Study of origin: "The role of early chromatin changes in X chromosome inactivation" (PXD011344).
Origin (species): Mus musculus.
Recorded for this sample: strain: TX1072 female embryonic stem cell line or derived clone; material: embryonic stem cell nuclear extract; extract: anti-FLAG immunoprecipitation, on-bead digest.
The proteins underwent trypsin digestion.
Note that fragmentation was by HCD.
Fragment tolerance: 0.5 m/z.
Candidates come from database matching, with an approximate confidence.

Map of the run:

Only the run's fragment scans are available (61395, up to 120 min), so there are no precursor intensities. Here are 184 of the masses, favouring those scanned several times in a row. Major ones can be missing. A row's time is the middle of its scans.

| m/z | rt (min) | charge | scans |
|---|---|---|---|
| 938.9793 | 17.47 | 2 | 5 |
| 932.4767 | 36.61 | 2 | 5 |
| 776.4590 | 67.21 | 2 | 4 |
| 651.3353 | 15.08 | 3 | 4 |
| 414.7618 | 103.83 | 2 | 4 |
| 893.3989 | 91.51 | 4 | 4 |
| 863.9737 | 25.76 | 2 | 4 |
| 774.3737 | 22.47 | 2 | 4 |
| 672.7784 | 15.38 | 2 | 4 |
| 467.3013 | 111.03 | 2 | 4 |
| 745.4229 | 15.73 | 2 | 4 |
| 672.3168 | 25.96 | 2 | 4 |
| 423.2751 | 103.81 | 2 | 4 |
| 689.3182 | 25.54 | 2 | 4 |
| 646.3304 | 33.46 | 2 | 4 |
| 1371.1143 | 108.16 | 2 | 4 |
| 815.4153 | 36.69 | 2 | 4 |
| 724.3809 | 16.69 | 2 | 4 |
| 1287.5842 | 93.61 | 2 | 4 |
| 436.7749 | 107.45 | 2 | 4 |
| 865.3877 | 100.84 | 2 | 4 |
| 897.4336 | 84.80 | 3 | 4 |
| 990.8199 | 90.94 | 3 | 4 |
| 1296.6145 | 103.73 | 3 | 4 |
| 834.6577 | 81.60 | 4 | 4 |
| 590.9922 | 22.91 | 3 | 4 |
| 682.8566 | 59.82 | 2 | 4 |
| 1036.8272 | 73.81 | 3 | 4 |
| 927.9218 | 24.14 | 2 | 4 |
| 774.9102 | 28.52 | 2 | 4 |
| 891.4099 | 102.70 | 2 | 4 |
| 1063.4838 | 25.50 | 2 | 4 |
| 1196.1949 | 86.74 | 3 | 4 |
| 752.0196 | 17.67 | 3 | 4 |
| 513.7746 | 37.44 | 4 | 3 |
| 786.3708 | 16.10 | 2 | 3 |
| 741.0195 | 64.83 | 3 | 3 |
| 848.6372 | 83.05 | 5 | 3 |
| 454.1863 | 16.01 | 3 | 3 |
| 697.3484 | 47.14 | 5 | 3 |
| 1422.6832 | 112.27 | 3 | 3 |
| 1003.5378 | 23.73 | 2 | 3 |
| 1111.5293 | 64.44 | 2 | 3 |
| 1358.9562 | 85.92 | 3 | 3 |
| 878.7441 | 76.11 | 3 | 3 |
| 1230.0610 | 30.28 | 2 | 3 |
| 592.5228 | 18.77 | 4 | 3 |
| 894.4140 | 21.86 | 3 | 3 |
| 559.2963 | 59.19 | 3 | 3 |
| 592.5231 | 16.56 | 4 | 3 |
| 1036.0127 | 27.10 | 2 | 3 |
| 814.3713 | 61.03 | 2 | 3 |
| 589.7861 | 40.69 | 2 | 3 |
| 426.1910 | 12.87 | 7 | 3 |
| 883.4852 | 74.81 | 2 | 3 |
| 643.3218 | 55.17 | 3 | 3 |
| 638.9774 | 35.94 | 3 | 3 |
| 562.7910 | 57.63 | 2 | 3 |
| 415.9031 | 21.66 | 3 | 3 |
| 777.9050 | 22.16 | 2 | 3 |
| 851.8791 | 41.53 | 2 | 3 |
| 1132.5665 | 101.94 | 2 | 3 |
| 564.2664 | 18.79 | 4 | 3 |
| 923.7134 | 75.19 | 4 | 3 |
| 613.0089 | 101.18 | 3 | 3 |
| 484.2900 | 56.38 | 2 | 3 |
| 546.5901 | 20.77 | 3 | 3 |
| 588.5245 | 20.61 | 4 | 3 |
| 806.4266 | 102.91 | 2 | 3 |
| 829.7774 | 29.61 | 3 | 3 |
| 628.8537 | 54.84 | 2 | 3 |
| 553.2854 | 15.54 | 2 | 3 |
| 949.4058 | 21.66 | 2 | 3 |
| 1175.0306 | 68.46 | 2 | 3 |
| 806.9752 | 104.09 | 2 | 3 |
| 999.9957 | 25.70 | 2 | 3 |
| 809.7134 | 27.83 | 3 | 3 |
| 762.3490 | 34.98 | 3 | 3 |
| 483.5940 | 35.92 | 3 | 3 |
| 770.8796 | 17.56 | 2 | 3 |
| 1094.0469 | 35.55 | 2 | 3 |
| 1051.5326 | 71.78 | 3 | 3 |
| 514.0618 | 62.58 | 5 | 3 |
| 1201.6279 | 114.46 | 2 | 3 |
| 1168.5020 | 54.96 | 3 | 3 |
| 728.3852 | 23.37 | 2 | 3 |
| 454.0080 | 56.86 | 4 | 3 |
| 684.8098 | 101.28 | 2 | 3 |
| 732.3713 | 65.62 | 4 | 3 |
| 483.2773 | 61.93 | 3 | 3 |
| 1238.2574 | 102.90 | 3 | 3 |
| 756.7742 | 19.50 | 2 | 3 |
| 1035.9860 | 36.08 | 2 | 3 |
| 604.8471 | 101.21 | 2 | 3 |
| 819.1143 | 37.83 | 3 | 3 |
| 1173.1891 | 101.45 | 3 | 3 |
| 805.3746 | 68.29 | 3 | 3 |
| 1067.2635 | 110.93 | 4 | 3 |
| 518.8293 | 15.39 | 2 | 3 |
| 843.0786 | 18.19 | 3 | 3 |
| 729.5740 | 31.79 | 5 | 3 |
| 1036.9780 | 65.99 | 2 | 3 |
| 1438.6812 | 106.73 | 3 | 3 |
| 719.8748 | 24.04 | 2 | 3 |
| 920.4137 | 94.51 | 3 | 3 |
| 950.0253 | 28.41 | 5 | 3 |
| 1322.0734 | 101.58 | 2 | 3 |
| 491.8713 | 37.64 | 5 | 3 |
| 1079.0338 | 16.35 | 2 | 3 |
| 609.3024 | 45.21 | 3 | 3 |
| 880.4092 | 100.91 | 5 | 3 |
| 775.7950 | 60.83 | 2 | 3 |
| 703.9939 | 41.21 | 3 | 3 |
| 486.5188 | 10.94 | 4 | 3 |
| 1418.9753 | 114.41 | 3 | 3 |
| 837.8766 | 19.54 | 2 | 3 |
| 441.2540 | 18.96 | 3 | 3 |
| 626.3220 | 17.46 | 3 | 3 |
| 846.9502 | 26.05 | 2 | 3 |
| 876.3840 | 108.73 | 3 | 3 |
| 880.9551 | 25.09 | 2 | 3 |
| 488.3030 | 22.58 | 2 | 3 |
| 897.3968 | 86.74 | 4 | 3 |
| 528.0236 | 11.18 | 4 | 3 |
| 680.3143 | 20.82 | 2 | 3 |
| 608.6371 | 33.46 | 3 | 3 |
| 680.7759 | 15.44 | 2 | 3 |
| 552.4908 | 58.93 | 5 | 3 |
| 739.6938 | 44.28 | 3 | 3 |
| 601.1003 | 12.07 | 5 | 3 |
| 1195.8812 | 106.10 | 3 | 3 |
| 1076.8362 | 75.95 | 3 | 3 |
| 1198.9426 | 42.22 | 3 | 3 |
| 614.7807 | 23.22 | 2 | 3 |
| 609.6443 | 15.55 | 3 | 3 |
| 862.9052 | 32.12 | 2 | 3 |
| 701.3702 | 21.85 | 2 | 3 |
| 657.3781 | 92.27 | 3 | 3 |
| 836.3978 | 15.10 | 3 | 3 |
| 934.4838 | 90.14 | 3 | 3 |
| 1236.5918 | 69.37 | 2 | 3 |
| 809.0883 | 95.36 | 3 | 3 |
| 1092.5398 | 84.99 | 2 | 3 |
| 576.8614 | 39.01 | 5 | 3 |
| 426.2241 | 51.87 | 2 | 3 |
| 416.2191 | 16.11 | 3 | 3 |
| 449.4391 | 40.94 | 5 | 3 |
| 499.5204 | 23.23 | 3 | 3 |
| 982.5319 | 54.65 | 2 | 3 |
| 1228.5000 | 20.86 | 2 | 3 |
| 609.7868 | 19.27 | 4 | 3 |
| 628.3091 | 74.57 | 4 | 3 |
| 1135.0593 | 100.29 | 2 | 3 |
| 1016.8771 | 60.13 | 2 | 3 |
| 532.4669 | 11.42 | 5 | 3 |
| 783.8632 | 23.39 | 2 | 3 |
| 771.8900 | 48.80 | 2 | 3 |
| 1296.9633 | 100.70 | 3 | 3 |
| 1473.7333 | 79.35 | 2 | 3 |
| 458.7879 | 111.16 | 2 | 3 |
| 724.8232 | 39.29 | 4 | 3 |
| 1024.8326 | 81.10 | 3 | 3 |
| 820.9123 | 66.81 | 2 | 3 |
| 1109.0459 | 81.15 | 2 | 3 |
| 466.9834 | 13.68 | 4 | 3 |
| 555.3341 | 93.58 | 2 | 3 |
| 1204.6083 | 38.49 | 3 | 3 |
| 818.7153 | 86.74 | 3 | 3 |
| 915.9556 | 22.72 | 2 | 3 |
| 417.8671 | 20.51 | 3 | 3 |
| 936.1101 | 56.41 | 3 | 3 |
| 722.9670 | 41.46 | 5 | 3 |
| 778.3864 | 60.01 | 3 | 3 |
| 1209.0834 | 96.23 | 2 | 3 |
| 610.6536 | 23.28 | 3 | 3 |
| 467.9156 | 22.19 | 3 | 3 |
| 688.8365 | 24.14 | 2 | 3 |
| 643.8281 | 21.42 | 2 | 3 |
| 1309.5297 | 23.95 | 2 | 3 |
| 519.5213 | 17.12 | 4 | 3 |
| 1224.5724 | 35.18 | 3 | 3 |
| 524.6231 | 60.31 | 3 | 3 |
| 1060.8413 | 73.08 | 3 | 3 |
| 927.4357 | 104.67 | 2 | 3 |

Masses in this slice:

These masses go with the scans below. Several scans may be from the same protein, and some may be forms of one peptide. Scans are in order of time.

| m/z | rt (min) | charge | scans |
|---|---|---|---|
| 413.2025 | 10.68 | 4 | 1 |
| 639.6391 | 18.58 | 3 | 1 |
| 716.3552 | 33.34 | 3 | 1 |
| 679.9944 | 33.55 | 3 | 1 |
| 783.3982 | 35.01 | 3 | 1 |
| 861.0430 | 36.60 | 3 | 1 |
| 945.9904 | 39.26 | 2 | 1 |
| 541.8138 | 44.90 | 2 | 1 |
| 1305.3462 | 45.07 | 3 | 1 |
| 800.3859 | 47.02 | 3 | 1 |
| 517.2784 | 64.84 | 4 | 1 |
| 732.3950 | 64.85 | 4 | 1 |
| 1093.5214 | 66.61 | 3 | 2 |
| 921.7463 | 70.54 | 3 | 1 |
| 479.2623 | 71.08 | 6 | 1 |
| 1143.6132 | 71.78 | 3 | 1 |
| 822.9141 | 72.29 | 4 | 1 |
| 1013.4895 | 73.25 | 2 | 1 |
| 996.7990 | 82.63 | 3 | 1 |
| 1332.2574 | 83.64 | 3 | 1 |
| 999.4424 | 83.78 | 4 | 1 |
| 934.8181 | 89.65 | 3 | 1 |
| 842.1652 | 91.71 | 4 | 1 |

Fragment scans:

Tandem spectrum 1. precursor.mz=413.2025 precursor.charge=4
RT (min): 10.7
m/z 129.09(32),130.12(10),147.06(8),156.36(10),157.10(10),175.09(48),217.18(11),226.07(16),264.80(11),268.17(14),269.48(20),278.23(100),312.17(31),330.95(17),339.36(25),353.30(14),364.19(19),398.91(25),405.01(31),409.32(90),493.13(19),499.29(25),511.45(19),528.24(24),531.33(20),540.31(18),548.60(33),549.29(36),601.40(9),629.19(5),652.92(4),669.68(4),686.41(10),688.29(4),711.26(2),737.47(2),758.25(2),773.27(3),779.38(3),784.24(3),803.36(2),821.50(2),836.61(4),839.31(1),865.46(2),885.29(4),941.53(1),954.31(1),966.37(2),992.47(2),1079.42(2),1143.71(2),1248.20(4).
Candidates, best first: {"KRPWHDGSGTSEHR": "99%"}
Protein: pre-mRNA 3' end processing protein WDR33 (Wdr33, Q8K4P0)
Marked peaks:
175.09 y1+
264.80 y4++
268.17 b2-NH3+
312.17 y2+
353.30 b5++
364.19 b3-H2O+
511.45 b9++
528.24 y4+
540.31 a4+
629.19 y5+
669.68 b12++
686.41 y6+
688.29 b5-NH3+
773.27 y7+

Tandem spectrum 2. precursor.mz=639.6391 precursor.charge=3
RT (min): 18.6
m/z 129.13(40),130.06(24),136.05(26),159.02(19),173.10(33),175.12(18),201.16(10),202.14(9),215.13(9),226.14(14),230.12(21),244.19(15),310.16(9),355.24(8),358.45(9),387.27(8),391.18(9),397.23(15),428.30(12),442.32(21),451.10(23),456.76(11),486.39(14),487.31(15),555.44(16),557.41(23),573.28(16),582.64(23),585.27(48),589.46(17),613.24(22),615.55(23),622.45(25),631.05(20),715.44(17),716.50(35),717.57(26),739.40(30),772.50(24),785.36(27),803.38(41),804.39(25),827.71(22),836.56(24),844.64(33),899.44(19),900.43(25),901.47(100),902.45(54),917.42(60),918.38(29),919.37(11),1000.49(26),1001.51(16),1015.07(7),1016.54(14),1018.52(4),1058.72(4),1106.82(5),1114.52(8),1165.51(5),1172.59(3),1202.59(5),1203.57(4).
Candidates, best first: {"TQTRLDGEVNSMSTSYK": "99%"}
Protein: Ankyrin repeat and KH domain containing 1 (Ankhd1, E9PUR0)
Marked peaks:
129.13 y1-H2O+
136.05 imm Y
230.12 b2+
244.19 b4++
310.16 y2+
358.45 b6++
397.23 y3+
442.32 b8-H2O++
487.31 b4+
573.28 y10++
585.27 y5+
715.44 b6+
772.50 b7+
803.38 y7+
844.64 y15++
899.44 y8-H2O+ or y16-H2O++
901.47 b8+
902.45 b8+ isotope
917.42 y8+
918.38 y8+ isotope
1000.49 b9+
1001.51 b9+ isotope
1016.54 y9+
1114.52 b10+
1202.59 y11+
1203.57 y11+ isotope

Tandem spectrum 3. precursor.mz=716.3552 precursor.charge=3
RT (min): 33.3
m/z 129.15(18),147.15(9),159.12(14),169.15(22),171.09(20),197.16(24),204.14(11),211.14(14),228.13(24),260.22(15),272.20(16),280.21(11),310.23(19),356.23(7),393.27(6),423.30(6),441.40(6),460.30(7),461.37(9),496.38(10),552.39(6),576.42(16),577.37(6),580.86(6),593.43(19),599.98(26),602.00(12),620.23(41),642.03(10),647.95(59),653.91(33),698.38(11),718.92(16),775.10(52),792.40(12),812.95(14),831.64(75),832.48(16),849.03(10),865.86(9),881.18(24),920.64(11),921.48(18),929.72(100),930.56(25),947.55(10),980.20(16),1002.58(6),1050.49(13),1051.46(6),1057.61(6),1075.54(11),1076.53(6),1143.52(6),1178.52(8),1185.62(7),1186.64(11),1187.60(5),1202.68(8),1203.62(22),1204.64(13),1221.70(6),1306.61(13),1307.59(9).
Candidates, best first: {"TSTPVILEGAQEETDTRDGK": "99%"}
Protein: Biorientation of chromosomes in cell division protein 1-like 1 (Bod1l, E9Q6J5)
Marked peaks:
129.15 y1-H2O+
147.15 y1+
171.09 b2-H2O+
204.14 y2+
272.20 b3-H2O+
461.37 y8++
576.42 y5+
577.37 y5+ isotope
580.86 y10-H2O++
620.23 y17+++
647.95 y18-H2O+++
653.91 y12++ or y18+++
775.10 y14++
792.40 y7+
831.64 y15++
881.18 y16++
920.64 y17-H2O++
921.48 y8+
929.72 y17++
980.20 y18++
1050.49 y9+
1051.46 y9+ isotope
1178.52 y10+
1306.61 y12+
1307.59 y12+ isotope

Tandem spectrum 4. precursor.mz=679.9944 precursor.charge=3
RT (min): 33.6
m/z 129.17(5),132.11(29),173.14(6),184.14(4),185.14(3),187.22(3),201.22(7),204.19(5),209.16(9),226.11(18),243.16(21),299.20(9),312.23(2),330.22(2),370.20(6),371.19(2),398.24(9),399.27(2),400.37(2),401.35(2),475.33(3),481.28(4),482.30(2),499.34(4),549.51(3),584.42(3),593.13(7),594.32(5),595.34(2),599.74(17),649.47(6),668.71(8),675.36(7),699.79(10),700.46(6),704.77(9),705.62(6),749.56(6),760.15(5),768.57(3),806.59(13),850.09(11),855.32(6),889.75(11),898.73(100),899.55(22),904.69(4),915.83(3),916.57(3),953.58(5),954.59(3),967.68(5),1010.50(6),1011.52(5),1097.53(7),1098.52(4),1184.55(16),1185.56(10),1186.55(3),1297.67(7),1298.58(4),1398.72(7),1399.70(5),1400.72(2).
Candidates, best first: {"NQPSNVTLSSGFMAERDGK": "99%"}
Protein: Processing of 1, ribonuclease P/MRP family, (S. cerevisiae) (Pop1, Q8K205)
Marked peaks:
129.17 y1-H2O+
187.22 y2-NH3+
204.19 y2+
226.11 b2-NH3+
243.16 b2+
312.23 a3+
475.33 y4+
549.51 y10++
599.74 y17+++
649.47 y12++
675.36 y6+
699.79 y13++
749.56 y14++
806.59 y15++
850.09 y16++
889.75 y17-H2O++
898.73 y17++
1097.53 y10+
1098.52 y10+ isotope
1184.55 y11+
1185.56 y11+ isotope
1297.67 y12+
1298.58 y12+ isotope
1398.72 y13+
1399.70 y13+ isotope

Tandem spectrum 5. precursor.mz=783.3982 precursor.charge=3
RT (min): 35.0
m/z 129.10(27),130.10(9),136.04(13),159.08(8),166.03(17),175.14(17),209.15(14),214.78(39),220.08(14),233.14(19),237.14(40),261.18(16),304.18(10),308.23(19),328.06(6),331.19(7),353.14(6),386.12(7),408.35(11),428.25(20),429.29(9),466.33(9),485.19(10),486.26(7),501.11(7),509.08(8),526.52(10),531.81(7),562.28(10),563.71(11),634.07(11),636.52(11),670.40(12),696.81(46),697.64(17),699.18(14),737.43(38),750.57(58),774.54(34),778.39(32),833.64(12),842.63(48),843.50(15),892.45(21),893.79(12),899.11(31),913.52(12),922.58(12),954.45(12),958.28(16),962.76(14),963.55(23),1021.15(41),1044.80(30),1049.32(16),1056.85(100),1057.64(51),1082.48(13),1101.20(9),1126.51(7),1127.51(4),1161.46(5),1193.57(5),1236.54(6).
Candidates, best first: {"VHAQEAAIIASMPGAQETDPRR": "90%"}
Protein: Processing of 1, ribonuclease P/MRP family, (S. cerevisiae) (Pop1, Q8K205)
Marked peaks:
166.03 y2++
175.14 y1+
209.15 a2+
214.78 y3++
237.14 b2+
308.23 b3+
331.19 y2+
428.25 y3+
563.71 y10++
636.52 b6+
750.57 y21+++
892.45 y17++
954.45 y8-H2O+
1021.15 y19++
1056.85 y20++
1126.51 y10+
1127.51 y10+ isotope

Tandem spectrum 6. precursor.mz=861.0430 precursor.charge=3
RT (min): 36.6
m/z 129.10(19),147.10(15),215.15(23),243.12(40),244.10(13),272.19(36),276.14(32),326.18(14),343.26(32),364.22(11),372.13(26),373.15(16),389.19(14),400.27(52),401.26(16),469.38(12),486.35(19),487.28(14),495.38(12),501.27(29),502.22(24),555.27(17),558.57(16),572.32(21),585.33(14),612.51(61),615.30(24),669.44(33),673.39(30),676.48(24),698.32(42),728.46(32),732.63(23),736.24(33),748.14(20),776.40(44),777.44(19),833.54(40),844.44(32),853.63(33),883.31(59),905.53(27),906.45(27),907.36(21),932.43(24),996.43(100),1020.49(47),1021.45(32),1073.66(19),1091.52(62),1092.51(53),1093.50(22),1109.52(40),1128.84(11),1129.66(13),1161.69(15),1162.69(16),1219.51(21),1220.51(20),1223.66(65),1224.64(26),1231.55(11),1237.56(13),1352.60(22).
Candidates, best first: {"SGT[+79.9663]PPRPGSVTNMQADECTATPQR": "45%", "S[+79.9663]GTPPRPGSVTNMQADECTATPQR": "45%"}
Too few site-determining ions to place the modification firmly.
Protein: Serine/arginine repetitive matrix protein 2 (Srrm2, Q8BTI8)
Marked peaks, taking the likeliest candidate:
326.18 b3+
400.27 y3+
401.26 y3+ isotope
501.27 y4+
555.27 y5-NH3+
572.32 y5+
673.39 y6+
732.63 b15-H3PO4++ or y13++
776.40 y7+
777.44 y7+ isotope
905.53 y8+
996.43 b19-H2O++
1020.49 y9+
1021.45 y9+ isotope
1091.52 y10+
1092.51 y10+ isotope
1128.84 y21++
1219.51 y11+
1220.51 y11+ isotope
1231.55 b12+

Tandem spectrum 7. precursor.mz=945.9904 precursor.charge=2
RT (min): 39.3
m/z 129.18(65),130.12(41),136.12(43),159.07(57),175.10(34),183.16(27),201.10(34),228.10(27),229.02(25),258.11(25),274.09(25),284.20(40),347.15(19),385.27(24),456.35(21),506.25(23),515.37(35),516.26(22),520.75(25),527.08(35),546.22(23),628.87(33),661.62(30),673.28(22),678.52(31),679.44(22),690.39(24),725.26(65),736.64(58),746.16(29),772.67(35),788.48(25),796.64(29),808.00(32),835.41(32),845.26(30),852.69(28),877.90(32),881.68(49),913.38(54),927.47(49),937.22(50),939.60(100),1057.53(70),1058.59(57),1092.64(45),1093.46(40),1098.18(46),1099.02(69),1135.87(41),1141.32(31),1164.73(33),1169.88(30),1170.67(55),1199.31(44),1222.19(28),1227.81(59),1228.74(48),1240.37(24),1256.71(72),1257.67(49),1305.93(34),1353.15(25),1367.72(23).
Candidates, best first: {"KEAVSARGEWFLLGSPGS": "15%", "EAEMHRLFQHPNILR": "15%"}
More than one sequence is compatible with the scan.
Protein: MMS19 nucleotide excision repair protein homolog (Mms19, Q9D071), if the peptide is right
Marked peaks, taking the likeliest candidate:
159.07 imm W
258.11 b2+
347.15 y4+
515.37 b5+
937.22 p-H2O++
1092.64 y10+
1305.93 y12+

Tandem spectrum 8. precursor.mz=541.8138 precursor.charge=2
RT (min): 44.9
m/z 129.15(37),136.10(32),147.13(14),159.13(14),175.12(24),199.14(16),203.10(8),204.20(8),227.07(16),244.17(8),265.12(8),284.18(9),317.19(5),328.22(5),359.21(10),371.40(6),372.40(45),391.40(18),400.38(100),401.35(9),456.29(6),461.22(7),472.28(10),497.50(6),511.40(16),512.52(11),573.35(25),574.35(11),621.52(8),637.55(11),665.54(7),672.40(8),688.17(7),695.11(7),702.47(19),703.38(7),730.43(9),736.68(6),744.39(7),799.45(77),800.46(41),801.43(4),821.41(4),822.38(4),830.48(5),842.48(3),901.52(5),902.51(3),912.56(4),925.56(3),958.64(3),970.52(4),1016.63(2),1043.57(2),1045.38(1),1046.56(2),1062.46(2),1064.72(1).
Candidates, best first: {"LGIPETISPR": "99%"}
Protein: Biorientation of chromosomes in cell division protein 1-like 1 (Bod1l, E9Q6J5)
Marked peaks:
175.12 y1+
284.18 b3+
359.21 y3+
391.40 y7-H2O++
400.38 y7++
472.28 y4+
573.35 y5+
574.35 y5+ isotope
702.47 y6+
703.38 y6+ isotope
799.45 y7+
800.46 y7+ isotope
912.56 y8+

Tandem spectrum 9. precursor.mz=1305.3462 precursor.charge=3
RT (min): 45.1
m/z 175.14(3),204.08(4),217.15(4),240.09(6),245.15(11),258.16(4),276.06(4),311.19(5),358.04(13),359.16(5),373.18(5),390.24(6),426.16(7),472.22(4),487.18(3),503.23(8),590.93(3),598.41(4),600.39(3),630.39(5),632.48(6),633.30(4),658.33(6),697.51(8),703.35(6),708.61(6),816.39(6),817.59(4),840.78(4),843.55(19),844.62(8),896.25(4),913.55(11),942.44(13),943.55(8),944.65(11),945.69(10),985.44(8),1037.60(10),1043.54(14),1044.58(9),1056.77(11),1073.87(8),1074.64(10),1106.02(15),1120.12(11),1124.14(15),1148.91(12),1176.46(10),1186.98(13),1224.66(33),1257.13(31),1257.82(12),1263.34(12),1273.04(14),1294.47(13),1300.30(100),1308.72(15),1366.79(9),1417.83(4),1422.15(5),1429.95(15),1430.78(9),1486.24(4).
Candidates, best first: {"LMLLEKDVNPGAKEETPGQRPVVTETHQLAELNEK": "90%"}
Protein: Serine/arginine repetitive matrix protein 2 (Srrm2, Q8BTI8)
Marked peaks:
217.15 a2+
245.15 b2+
258.16 y2-H2O+
276.06 y2+
358.04 b3+
373.18 y3-NH3+
390.24 y3+
503.23 y4+
600.39 b5+
632.48 y5+
703.35 y6+
816.39 y7+
843.55 b7+
844.62 b7+ isotope
942.44 b8+
943.55 b8+ isotope
944.65 y8+
1056.77 b9+
1073.87 y19++
1106.02 y30+++
1124.14 y20++
1148.91 y31+++
1257.13 b34+++
1366.79 b25++
1429.95 y26++

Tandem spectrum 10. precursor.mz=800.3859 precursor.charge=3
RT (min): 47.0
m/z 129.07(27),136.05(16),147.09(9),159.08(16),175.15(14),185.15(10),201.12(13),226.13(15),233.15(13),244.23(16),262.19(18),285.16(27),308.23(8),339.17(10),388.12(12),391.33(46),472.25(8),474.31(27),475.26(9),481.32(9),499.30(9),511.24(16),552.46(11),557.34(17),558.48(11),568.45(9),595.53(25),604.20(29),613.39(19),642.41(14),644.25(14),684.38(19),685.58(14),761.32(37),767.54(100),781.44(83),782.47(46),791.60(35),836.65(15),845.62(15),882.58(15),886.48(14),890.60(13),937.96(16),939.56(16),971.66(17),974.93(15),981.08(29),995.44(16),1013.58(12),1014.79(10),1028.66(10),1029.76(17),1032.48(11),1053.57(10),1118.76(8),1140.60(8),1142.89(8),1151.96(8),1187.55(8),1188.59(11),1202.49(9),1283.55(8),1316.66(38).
Candidates, best first: {"SRS[+79.9663]PTPPSAAGLGSNSAPPIPDSR": "55%", "SRSPT[+79.9663]PPSAAGLGSNSAPPIPDSR": "25%", "S[+79.9663]RSPTPPSAAGLGSNSAPPIPDSR": "10%", "SRSPTPPS[+79.9663]AAGLGSNSAPPIPDSR": "5%"}
Too few site-determining ions to place the modification firmly.
Protein: Calcium homeostasis endoplasmic reticulum protein (Cherp, Q8CGZ0)
Marked peaks, taking the likeliest candidate:
175.15 y1+
226.13 b2-H2O+
244.23 b2+
262.19 y2+
391.33 y7++
472.25 b9-H2O++
474.31 y4+
475.26 y4+ isotope
481.32 b9++
511.24 b5-H3PO4+
684.38 y6+
761.32 b17-H3PO4++
767.54 p-H3PO4+++
781.44 y7+
782.47 y7+ isotope
939.56 y9+
995.44 y21++
1029.76 y22-H3PO4++
1032.48 b10+
1053.57 y10+
1140.60 y11+
1202.49 b12+

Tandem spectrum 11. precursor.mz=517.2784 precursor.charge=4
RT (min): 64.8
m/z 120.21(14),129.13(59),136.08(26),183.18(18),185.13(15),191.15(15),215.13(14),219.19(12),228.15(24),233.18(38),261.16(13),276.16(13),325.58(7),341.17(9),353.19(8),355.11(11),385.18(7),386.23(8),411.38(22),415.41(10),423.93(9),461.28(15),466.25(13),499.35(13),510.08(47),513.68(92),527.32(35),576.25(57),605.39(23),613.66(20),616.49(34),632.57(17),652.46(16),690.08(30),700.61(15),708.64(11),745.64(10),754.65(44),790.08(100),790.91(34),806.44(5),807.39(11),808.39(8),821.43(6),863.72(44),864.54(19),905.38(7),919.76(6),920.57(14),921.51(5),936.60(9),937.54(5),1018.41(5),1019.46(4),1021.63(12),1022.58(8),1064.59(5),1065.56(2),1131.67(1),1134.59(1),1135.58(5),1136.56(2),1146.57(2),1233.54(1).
Candidates, best first: {"AGVLFAEDQAKDLLEKYR": "99%"}
Protein: Processing of 1, ribonuclease P/MRP family, (S. cerevisiae) (Pop1, Q8K205)
Marked peaks:
120.21 imm F
129.13 b2+
136.08 imm Y
228.15 b3+
341.17 b4+
411.38 y6++
466.25 y3+
527.32 y13+++
576.25 y14+++
613.66 y15+++
632.57 y10++
690.08 y11++
708.64 y5+
754.65 y12++
790.08 y13++
821.43 y6+
863.72 y14++
936.60 y7+
1064.59 y8+
1065.56 y8+ isotope
1135.58 y9+
1136.56 y9+ isotope

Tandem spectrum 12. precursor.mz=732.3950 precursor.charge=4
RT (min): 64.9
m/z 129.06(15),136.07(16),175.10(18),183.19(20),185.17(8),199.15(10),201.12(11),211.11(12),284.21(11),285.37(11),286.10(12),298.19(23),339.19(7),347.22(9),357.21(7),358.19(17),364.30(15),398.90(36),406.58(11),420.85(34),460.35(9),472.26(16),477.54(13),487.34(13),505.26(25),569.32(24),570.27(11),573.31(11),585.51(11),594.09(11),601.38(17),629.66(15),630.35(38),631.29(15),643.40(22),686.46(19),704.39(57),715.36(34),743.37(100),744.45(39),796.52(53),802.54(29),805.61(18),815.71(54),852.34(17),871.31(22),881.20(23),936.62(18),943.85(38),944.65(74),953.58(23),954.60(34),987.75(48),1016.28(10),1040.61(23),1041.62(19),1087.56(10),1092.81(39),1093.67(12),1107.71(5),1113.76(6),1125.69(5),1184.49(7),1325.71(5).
Candidates, best first: {"SSRGELIPISPSTEFGGSGIGTPPSVLKR": "90%"}
Protein: Myb-related protein B (Mybl2, P48972)
Marked peaks:
175.10 y1+ or b2+
398.90 y7++
420.85 b8++
477.54 b9++
569.32 b11++
630.35 b6+
631.29 b6+ isotope
743.37 b7+
744.45 b7+ isotope
796.52 y7+
852.34 y17++
936.62 y9-H2O+ or b9-NH3+
943.85 y19++
953.58 b9+
954.60 y9+
987.75 y20++
1040.61 b10+
1041.62 b10+ isotope
1092.81 y22++
1107.71 y11-NH3+

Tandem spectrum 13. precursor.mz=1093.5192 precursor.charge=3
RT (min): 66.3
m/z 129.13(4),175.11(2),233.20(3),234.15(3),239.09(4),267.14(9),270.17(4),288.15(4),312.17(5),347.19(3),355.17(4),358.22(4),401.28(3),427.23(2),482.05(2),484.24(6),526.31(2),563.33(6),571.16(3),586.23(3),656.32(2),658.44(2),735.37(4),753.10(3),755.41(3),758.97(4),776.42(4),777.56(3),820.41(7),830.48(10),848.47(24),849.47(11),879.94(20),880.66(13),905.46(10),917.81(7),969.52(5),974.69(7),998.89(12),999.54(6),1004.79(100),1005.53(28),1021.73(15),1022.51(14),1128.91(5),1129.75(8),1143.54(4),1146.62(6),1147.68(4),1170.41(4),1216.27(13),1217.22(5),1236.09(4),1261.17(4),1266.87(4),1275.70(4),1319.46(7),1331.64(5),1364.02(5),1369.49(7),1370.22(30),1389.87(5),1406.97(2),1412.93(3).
Candidates, best first: {"KSTETTSIPEQEPMEIDSEAAVENVSELSK": "90%"}
Protein: Biorientation of chromosomes in cell division protein 1-like 1 (Bod1l, E9Q6J5)
Marked peaks:
129.13 y1-H2O+
234.15 y2+
347.19 y3+
563.33 y5+
735.37 b7+
776.42 y7+
830.48 b8-H2O+
848.47 b8+
849.47 b8+ isotope
905.46 y8+
974.69 y18++
1004.79 y9+
1146.62 y11+
1147.68 y11+ isotope
1216.27 y22++
1275.70 y12+
1331.64 b12+

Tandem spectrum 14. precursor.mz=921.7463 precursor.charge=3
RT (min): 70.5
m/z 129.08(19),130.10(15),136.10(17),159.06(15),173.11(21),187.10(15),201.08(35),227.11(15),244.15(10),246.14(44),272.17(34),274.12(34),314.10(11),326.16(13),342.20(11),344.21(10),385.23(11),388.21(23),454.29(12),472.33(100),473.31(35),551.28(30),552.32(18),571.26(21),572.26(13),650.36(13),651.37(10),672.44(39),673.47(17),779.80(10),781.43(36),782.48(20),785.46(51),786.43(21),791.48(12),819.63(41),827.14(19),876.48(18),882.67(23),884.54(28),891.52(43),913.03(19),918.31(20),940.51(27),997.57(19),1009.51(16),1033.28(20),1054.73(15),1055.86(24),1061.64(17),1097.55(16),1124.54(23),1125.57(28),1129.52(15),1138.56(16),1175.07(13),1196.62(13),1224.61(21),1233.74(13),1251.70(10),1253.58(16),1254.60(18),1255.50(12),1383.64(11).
Candidates, best first: {"AEALSS[+79.9663]LHGDDQDSEDEVLTVPEVK": "45%", "AEALSSLHGDDQDS[+79.9663]EDEVLTVPEVK": "35%", "AEALS[+79.9663]SLHGDDQDSEDEVLTVPEVK": "15%"}
Too few site-determining ions to place the modification firmly.
Protein: Cation-independent mannose-6-phosphate receptor (Igf2r, Q07113)
Marked peaks, taking the likeliest candidate:
129.08 y1-H2O+
173.11 a2+
201.08 b2+
244.15 a3+
246.14 y2+
272.17 b3+
385.23 b4+
454.29 y4-H2O+ or b5-H2O+
472.33 y4+ or b5+
571.26 y5+
672.44 y6+
673.47 y6+ isotope
785.46 y7+
786.43 y7+ isotope
791.48 b8-H3PO4+
827.14 b16-H3PO4++
884.54 y8+
891.52 b17-H3PO4++
940.51 b17++
997.57 b19-H3PO4++ or y18-H2O++

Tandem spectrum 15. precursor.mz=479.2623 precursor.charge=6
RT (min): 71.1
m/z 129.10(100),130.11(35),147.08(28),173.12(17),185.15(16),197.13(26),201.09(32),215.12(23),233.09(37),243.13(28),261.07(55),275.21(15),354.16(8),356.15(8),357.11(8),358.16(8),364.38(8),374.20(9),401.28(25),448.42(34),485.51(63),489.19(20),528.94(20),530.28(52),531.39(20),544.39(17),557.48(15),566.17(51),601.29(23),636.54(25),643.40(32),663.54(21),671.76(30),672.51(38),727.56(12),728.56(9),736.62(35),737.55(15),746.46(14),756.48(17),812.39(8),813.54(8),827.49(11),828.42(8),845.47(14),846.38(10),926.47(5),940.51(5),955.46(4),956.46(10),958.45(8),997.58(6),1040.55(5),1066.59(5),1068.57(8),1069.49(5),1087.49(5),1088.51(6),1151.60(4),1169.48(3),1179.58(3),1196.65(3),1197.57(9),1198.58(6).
Candidates, best first: {"QLEDQLQQKSKEISQFVNKPNLQK": "90%"}
Protein: Golgb1 protein (Golgb1, B2RWW2)
Marked peaks:
129.10 y1-H2O+
147.08 y1+
275.21 y2+
354.16 b3-NH3+
544.39 y9++
727.56 y6+ or b6+
940.51 y8+
955.46 a8+
1087.49 y9+

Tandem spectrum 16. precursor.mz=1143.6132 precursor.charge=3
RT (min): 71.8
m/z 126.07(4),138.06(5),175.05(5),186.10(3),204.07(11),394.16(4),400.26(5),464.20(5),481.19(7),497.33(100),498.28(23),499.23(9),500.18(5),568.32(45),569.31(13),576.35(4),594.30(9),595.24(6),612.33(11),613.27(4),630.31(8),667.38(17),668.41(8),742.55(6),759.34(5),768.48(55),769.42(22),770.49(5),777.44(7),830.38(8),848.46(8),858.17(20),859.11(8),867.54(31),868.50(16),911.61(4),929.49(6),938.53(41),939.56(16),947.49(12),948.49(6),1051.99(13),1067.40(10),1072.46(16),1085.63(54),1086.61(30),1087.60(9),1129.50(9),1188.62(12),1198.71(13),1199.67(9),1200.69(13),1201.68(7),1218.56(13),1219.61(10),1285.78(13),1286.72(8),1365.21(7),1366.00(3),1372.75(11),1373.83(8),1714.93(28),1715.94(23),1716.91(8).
Candidates, best first: not identified

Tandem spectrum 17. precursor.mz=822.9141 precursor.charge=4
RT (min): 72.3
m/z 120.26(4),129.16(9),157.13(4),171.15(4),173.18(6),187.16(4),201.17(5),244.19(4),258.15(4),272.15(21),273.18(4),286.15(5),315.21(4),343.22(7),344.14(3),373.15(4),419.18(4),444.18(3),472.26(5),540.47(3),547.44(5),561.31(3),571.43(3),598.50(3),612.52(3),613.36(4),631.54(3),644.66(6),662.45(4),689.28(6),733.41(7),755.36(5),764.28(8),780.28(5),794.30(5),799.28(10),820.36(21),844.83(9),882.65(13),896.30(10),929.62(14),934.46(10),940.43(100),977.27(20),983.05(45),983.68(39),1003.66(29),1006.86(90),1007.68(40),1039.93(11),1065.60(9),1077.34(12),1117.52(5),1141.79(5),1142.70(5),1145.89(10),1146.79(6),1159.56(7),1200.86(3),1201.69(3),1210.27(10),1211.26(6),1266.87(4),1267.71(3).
Candidates, best first: {"GDVAEGDLIEHFSQFGAVEKAEIIADKQSGK": "99%"}
Protein: Heterogeneous nuclear ribonucleoprotein A0 (Hnrnpa0, Q9CX86)
Marked peaks:
120.26 imm F
129.16 y1-H2O+
173.18 b2+
187.16 y2-NH3+
244.19 a3+
272.15 b3+
343.22 b4+
419.18 y4+
472.26 b5+
547.44 y5+
662.45 y6+
733.41 y7+
844.83 y23+++
882.65 y24+++
896.30 y17++
983.05 y27+++
1003.66 y19++
1006.86 y28+++
1039.93 y29+++
1065.60 b20++
1077.34 y20++
1142.70 y11-NH3+
1145.89 y21++
1159.56 y11+
1210.27 y22++
1266.87 y23++

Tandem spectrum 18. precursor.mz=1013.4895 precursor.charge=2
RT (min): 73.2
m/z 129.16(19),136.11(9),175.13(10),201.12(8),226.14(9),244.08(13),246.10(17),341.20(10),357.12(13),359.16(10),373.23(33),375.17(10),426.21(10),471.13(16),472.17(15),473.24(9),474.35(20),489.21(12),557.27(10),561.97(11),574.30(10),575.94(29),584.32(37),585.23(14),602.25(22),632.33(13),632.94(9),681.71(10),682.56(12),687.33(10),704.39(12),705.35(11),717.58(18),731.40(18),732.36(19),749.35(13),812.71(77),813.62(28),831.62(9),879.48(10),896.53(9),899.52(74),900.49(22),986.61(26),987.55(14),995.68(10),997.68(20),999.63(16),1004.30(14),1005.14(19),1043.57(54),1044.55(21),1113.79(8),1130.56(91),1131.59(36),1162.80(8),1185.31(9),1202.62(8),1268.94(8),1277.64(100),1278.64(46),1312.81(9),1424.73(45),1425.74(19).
Candidates, best first: {"ENMNLFFSGSPAGTVTPTR": "99%"}
Protein: Rho GTPase-activating protein 19 (Arhgap19, Q8BRH3)
Marked peaks:
175.13 y1+
226.14 b2-H2O+
244.08 b2+
357.12 b3-H2O+
373.23 y3+
375.17 b3+
471.13 b4-H2O+
474.35 y4+
489.21 b4+
574.30 a5+
584.32 b5-H2O+
602.25 b5+
731.40 y7+
732.36 b6-NH3+
749.35 b6+
879.48 b7-NH3+
896.53 b7+
899.52 y9+
900.49 y9+ isotope
986.61 y10+
987.55 y10+ isotope
1043.57 y11+
1044.55 y11+ isotope
1113.79 y12-NH3+
1130.56 y12+
1131.59 y12+ isotope
1277.64 y13+
1278.64 y13+ isotope
1424.73 y14+
1425.74 y14+ isotope

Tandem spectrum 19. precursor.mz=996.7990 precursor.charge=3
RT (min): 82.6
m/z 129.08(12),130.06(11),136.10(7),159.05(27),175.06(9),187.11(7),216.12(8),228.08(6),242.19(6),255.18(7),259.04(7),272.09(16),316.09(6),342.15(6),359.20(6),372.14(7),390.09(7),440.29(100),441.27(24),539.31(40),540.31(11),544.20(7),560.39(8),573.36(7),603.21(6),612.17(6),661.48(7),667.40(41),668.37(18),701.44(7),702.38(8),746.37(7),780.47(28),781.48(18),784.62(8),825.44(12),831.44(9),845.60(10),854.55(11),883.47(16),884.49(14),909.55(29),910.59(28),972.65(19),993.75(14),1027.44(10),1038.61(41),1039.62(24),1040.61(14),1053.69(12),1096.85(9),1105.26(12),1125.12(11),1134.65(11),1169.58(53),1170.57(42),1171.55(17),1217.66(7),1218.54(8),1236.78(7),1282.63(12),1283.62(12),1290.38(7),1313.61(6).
Candidates, best first: {"VSKEEETDENETEWLMEEIQVPAPR": "99%"}
Protein: Cation-independent mannose-6-phosphate receptor (Igf2r, Q07113)
Marked peaks:
159.05 imm W
175.06 y1+
187.11 b2+
255.18 y2-NH3+
272.09 y2+
440.29 y4+
441.27 y4+ isotope
539.31 y5+
540.31 y5+ isotope
573.36 b5+
667.40 y6+
668.37 y6+ isotope
702.38 b6+
780.47 y7+
781.48 y7+ isotope
909.55 y8+
1027.44 y17-NH3++ or y17-H2O++
1038.61 y9+
1039.62 y9+ isotope
1105.26 b18++
1169.58 y10+
1170.57 y10+ isotope
1282.63 y11+
1283.62 y11+ isotope

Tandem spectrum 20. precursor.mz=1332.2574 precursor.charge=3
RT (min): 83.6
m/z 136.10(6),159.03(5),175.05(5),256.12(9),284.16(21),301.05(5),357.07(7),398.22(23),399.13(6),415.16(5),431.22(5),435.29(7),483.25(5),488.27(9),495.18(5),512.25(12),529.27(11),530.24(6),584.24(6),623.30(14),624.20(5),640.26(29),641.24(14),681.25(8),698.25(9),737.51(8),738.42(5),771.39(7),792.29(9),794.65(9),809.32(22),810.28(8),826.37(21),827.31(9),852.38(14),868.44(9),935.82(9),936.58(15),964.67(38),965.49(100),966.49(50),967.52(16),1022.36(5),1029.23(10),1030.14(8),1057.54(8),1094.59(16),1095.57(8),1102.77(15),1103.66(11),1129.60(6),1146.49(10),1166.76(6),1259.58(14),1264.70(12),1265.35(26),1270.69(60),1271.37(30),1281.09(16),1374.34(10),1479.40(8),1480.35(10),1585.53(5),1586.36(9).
Candidates, best first: {"DAPWNNQPDPNWNNQFEGPWNNQHEPPPWGGAQR": "99%"}
Protein: Calcium homeostasis endoplasmic reticulum protein (Cherp, Q8CGZ0)
Marked peaks:
175.05 y1+
256.12 a3+
284.16 b3+
357.07 y3-NH3+
431.22 y4+
483.25 y9++
488.27 y5+
584.24 b5+
681.25 b6-NH3+
698.25 b6+
737.51 y13++
771.39 y7+
794.65 y14++
809.32 b7-NH3+
810.28 b7-NH3+ isotope
826.37 b7+
827.31 b7+ isotope
868.44 y8+
935.82 y16++
964.67 y17++
965.49 y9+
966.49 y9+ isotope
1029.23 y18++
1057.54 y27+++
1094.59 y10+
1095.57 y10+ isotope
1102.77 y19++ or b19-H2O++
1166.76 y20++
1270.69 y32+++
1479.40 y25++
1585.53 y27++

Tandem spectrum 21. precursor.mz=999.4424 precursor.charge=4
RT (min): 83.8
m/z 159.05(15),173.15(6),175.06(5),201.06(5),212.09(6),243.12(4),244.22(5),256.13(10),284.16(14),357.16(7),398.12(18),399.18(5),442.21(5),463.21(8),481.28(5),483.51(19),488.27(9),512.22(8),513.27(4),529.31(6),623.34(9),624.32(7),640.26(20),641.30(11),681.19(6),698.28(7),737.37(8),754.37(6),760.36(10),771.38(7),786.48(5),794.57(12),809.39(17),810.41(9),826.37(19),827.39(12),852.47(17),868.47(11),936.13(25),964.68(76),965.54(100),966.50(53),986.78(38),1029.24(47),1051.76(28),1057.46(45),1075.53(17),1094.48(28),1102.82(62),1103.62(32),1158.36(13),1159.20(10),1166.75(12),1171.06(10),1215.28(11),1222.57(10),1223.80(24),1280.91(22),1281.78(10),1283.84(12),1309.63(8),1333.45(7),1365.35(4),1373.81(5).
The same neutral mass as scan 20, at another charge and at about the same time. Shared peaks include scan 20's y10+, y13++, y14++, y16++, y17++, y18++, y20++ and y27+++.
Candidates, best first: {"DAPWNNQPDPNWNNQFEGPWNNQHEPPPWGGAQR": "99%"}
Protein: Calcium homeostasis endoplasmic reticulum protein (Cherp, Q8CGZ0)
Marked peaks:
159.05 imm W
175.06 y1+
256.13 a3+
284.16 b3+
357.16 y3-NH3+
442.21 a4+
483.51 y9++
488.27 y5+
681.19 b6-NH3+
698.28 b6+
737.37 y13++
754.37 y7-NH3+
771.38 y7+
794.57 y14++
809.39 b7-NH3+
810.41 b7-NH3+ isotope
826.37 b7+
827.39 b7+ isotope
868.47 y8+
936.13 y16++
964.68 y17++
965.54 y9+
966.50 y9+ isotope
986.78 y25+++
1029.24 y18++
1057.46 y27+++
1094.48 y10+
1102.82 y19++
1166.75 y20++
1223.80 y21++
1280.91 y22++
1309.63 b22-H2O++

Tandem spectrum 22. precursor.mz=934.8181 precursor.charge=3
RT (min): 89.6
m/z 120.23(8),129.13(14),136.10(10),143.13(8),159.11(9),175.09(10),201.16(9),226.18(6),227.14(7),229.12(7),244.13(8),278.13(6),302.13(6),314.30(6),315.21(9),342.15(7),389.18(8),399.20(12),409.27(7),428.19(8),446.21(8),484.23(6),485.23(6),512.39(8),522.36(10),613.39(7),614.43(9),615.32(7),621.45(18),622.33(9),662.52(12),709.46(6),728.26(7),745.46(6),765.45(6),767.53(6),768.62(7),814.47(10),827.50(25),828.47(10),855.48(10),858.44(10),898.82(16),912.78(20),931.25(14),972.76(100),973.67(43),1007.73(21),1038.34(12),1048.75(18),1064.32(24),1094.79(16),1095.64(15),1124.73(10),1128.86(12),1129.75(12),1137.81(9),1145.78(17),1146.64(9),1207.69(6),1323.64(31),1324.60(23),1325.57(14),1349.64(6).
Candidates, best first: no confident match

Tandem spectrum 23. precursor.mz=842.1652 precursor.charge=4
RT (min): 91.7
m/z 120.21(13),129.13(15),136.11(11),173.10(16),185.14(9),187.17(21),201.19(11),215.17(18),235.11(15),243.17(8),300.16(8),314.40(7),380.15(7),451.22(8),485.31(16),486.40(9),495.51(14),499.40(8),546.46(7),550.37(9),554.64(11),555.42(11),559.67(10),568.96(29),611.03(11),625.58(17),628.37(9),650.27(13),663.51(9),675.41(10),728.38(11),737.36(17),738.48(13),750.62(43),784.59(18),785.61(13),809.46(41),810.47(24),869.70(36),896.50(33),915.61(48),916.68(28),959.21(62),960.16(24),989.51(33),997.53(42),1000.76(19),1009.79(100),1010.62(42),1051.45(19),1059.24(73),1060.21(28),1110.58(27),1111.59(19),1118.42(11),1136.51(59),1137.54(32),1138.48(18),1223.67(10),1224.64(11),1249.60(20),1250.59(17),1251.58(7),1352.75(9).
Candidates, best first: {"TATEKDVEDFIVTSFDSQELLTSPSHELAR": "99%"}
Protein: Pericentrin (Pcnt, P48725)
Marked peaks:
120.21 imm F
173.10 b2+
495.51 b9++
499.40 y9++
568.96 b10++
625.58 b11++
628.37 b6-H2O+
728.38 b7-NH3+
784.59 y14++
809.46 y7+
810.47 y7+ isotope
896.50 y8+
915.61 y16++
959.21 y17++
989.51 b9+
997.53 y9+
1009.79 y18++
1059.24 y19++
1110.58 y10+
1111.59 y10+ isotope
1118.42 b10-H2O+
1136.51 b10+
1137.54 b10+ isotope
1223.67 y11+
1249.60 b11+
1250.59 b11+ isotope
1352.75 y12+

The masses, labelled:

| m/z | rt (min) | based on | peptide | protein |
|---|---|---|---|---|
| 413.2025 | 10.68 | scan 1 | KRPWHDGSGTSEHR | Wdr33 |
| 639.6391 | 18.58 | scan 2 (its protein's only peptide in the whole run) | TQTRLDGEVNSMSTSYK | Ankhd1 (rests on one peptide) |
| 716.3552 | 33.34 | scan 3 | TSTPVILEGAQEETDTRDGK | Bod1l |
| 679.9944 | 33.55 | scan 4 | NQPSNVTLSSGFMAERDGK | Pop1 |
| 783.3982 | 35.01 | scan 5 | VHAQEAAIIASMPGAQETDPRR | Pop1 |
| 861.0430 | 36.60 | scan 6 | SGT[+79.9663]PPRPGSVTNMQADECTATPQR (site uncertain) | Srrm2 |
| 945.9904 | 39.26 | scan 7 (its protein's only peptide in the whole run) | KEAVSARGEWFLLGSPGS (only a guess) | Mms19, if the peptide is right (rests on one peptide) |
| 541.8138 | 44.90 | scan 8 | LGIPETISPR | Bod1l |
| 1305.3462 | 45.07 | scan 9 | LMLLEKDVNPGAKEETPGQRPVVTETHQLAELNEK | Srrm2 |
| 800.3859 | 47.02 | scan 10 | SRS[+79.9663]PTPPSAAGLGSNSAPPIPDSR (site uncertain) | Cherp |
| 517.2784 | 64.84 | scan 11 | AGVLFAEDQAKDLLEKYR | Pop1 |
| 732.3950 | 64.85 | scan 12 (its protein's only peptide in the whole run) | SSRGELIPISPSTEFGGSGIGTPPSVLKR | Mybl2 (rests on one peptide) |
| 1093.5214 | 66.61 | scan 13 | KSTETTSIPEQEPMEIDSEAAVENVSELSK | Bod1l |
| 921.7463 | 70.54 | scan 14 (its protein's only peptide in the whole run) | AEALSS[+79.9663]LHGDDQDSEDEVLTVPEVK (site uncertain) | Igf2r (rests on one peptide) |
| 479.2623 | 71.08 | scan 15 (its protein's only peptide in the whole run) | QLEDQLQQKSKEISQFVNKPNLQK | Golgb1 (rests on one peptide) |
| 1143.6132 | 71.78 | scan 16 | unlabelled | - |
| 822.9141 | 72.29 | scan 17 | GDVAEGDLIEHFSQFGAVEKAEIIADKQSGK | Hnrnpa0 |
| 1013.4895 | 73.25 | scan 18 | ENMNLFFSGSPAGTVTPTR | Arhgap19 |
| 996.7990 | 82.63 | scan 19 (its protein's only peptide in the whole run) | VSKEEETDENETEWLMEEIQVPAPR | Igf2r (rests on one peptide) |
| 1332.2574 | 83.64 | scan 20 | DAPWNNQPDPNWNNQFEGPWNNQHEPPPWGGAQR | Cherp |
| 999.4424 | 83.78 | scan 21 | DAPWNNQPDPNWNNQFEGPWNNQHEPPPWGGAQR | Cherp |
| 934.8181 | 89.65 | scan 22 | unlabelled | - |
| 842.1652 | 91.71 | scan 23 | TATEKDVEDFIVTSFDSQELLTSPSHELAR | Pcnt |

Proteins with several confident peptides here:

- Scans 3, 8 and 13: 3 peptides of Biorientation of chromosomes in cell division protein 1-like 1 (Bod1l, E9Q6J5). These scans cover residues 655-674, 1100-1129 and 2961-2970 of its 3032 residues.
- Scans 4, 5 and 11: 3 peptides of Processing of 1, ribonuclease P/MRP family, (S. cerevisiae) (Pop1, Q8K205). These scans cover residues 15-33, 698-715 and 749-770 of its 1045 residues.
- Scans 6 and 9: 2 peptides of Serine/arginine repetitive matrix protein 2 (Srrm2, Q8BTI8). These scans cover residues 96-130 and 821-844 of its 2703 residues.
- Scans 10, 20 and 21: 2 peptides of Calcium homeostasis endoplasmic reticulum protein (Cherp, Q8CGZ0). These scans cover residues 486-519 and 824-847 of its 936 residues.
- Scans 14 and 19: 2 peptides of Cation-independent mannose-6-phosphate receptor (Igf2r, Q07113). These scans cover residues 2346-2370 and 2388-2412 of its 2483 residues.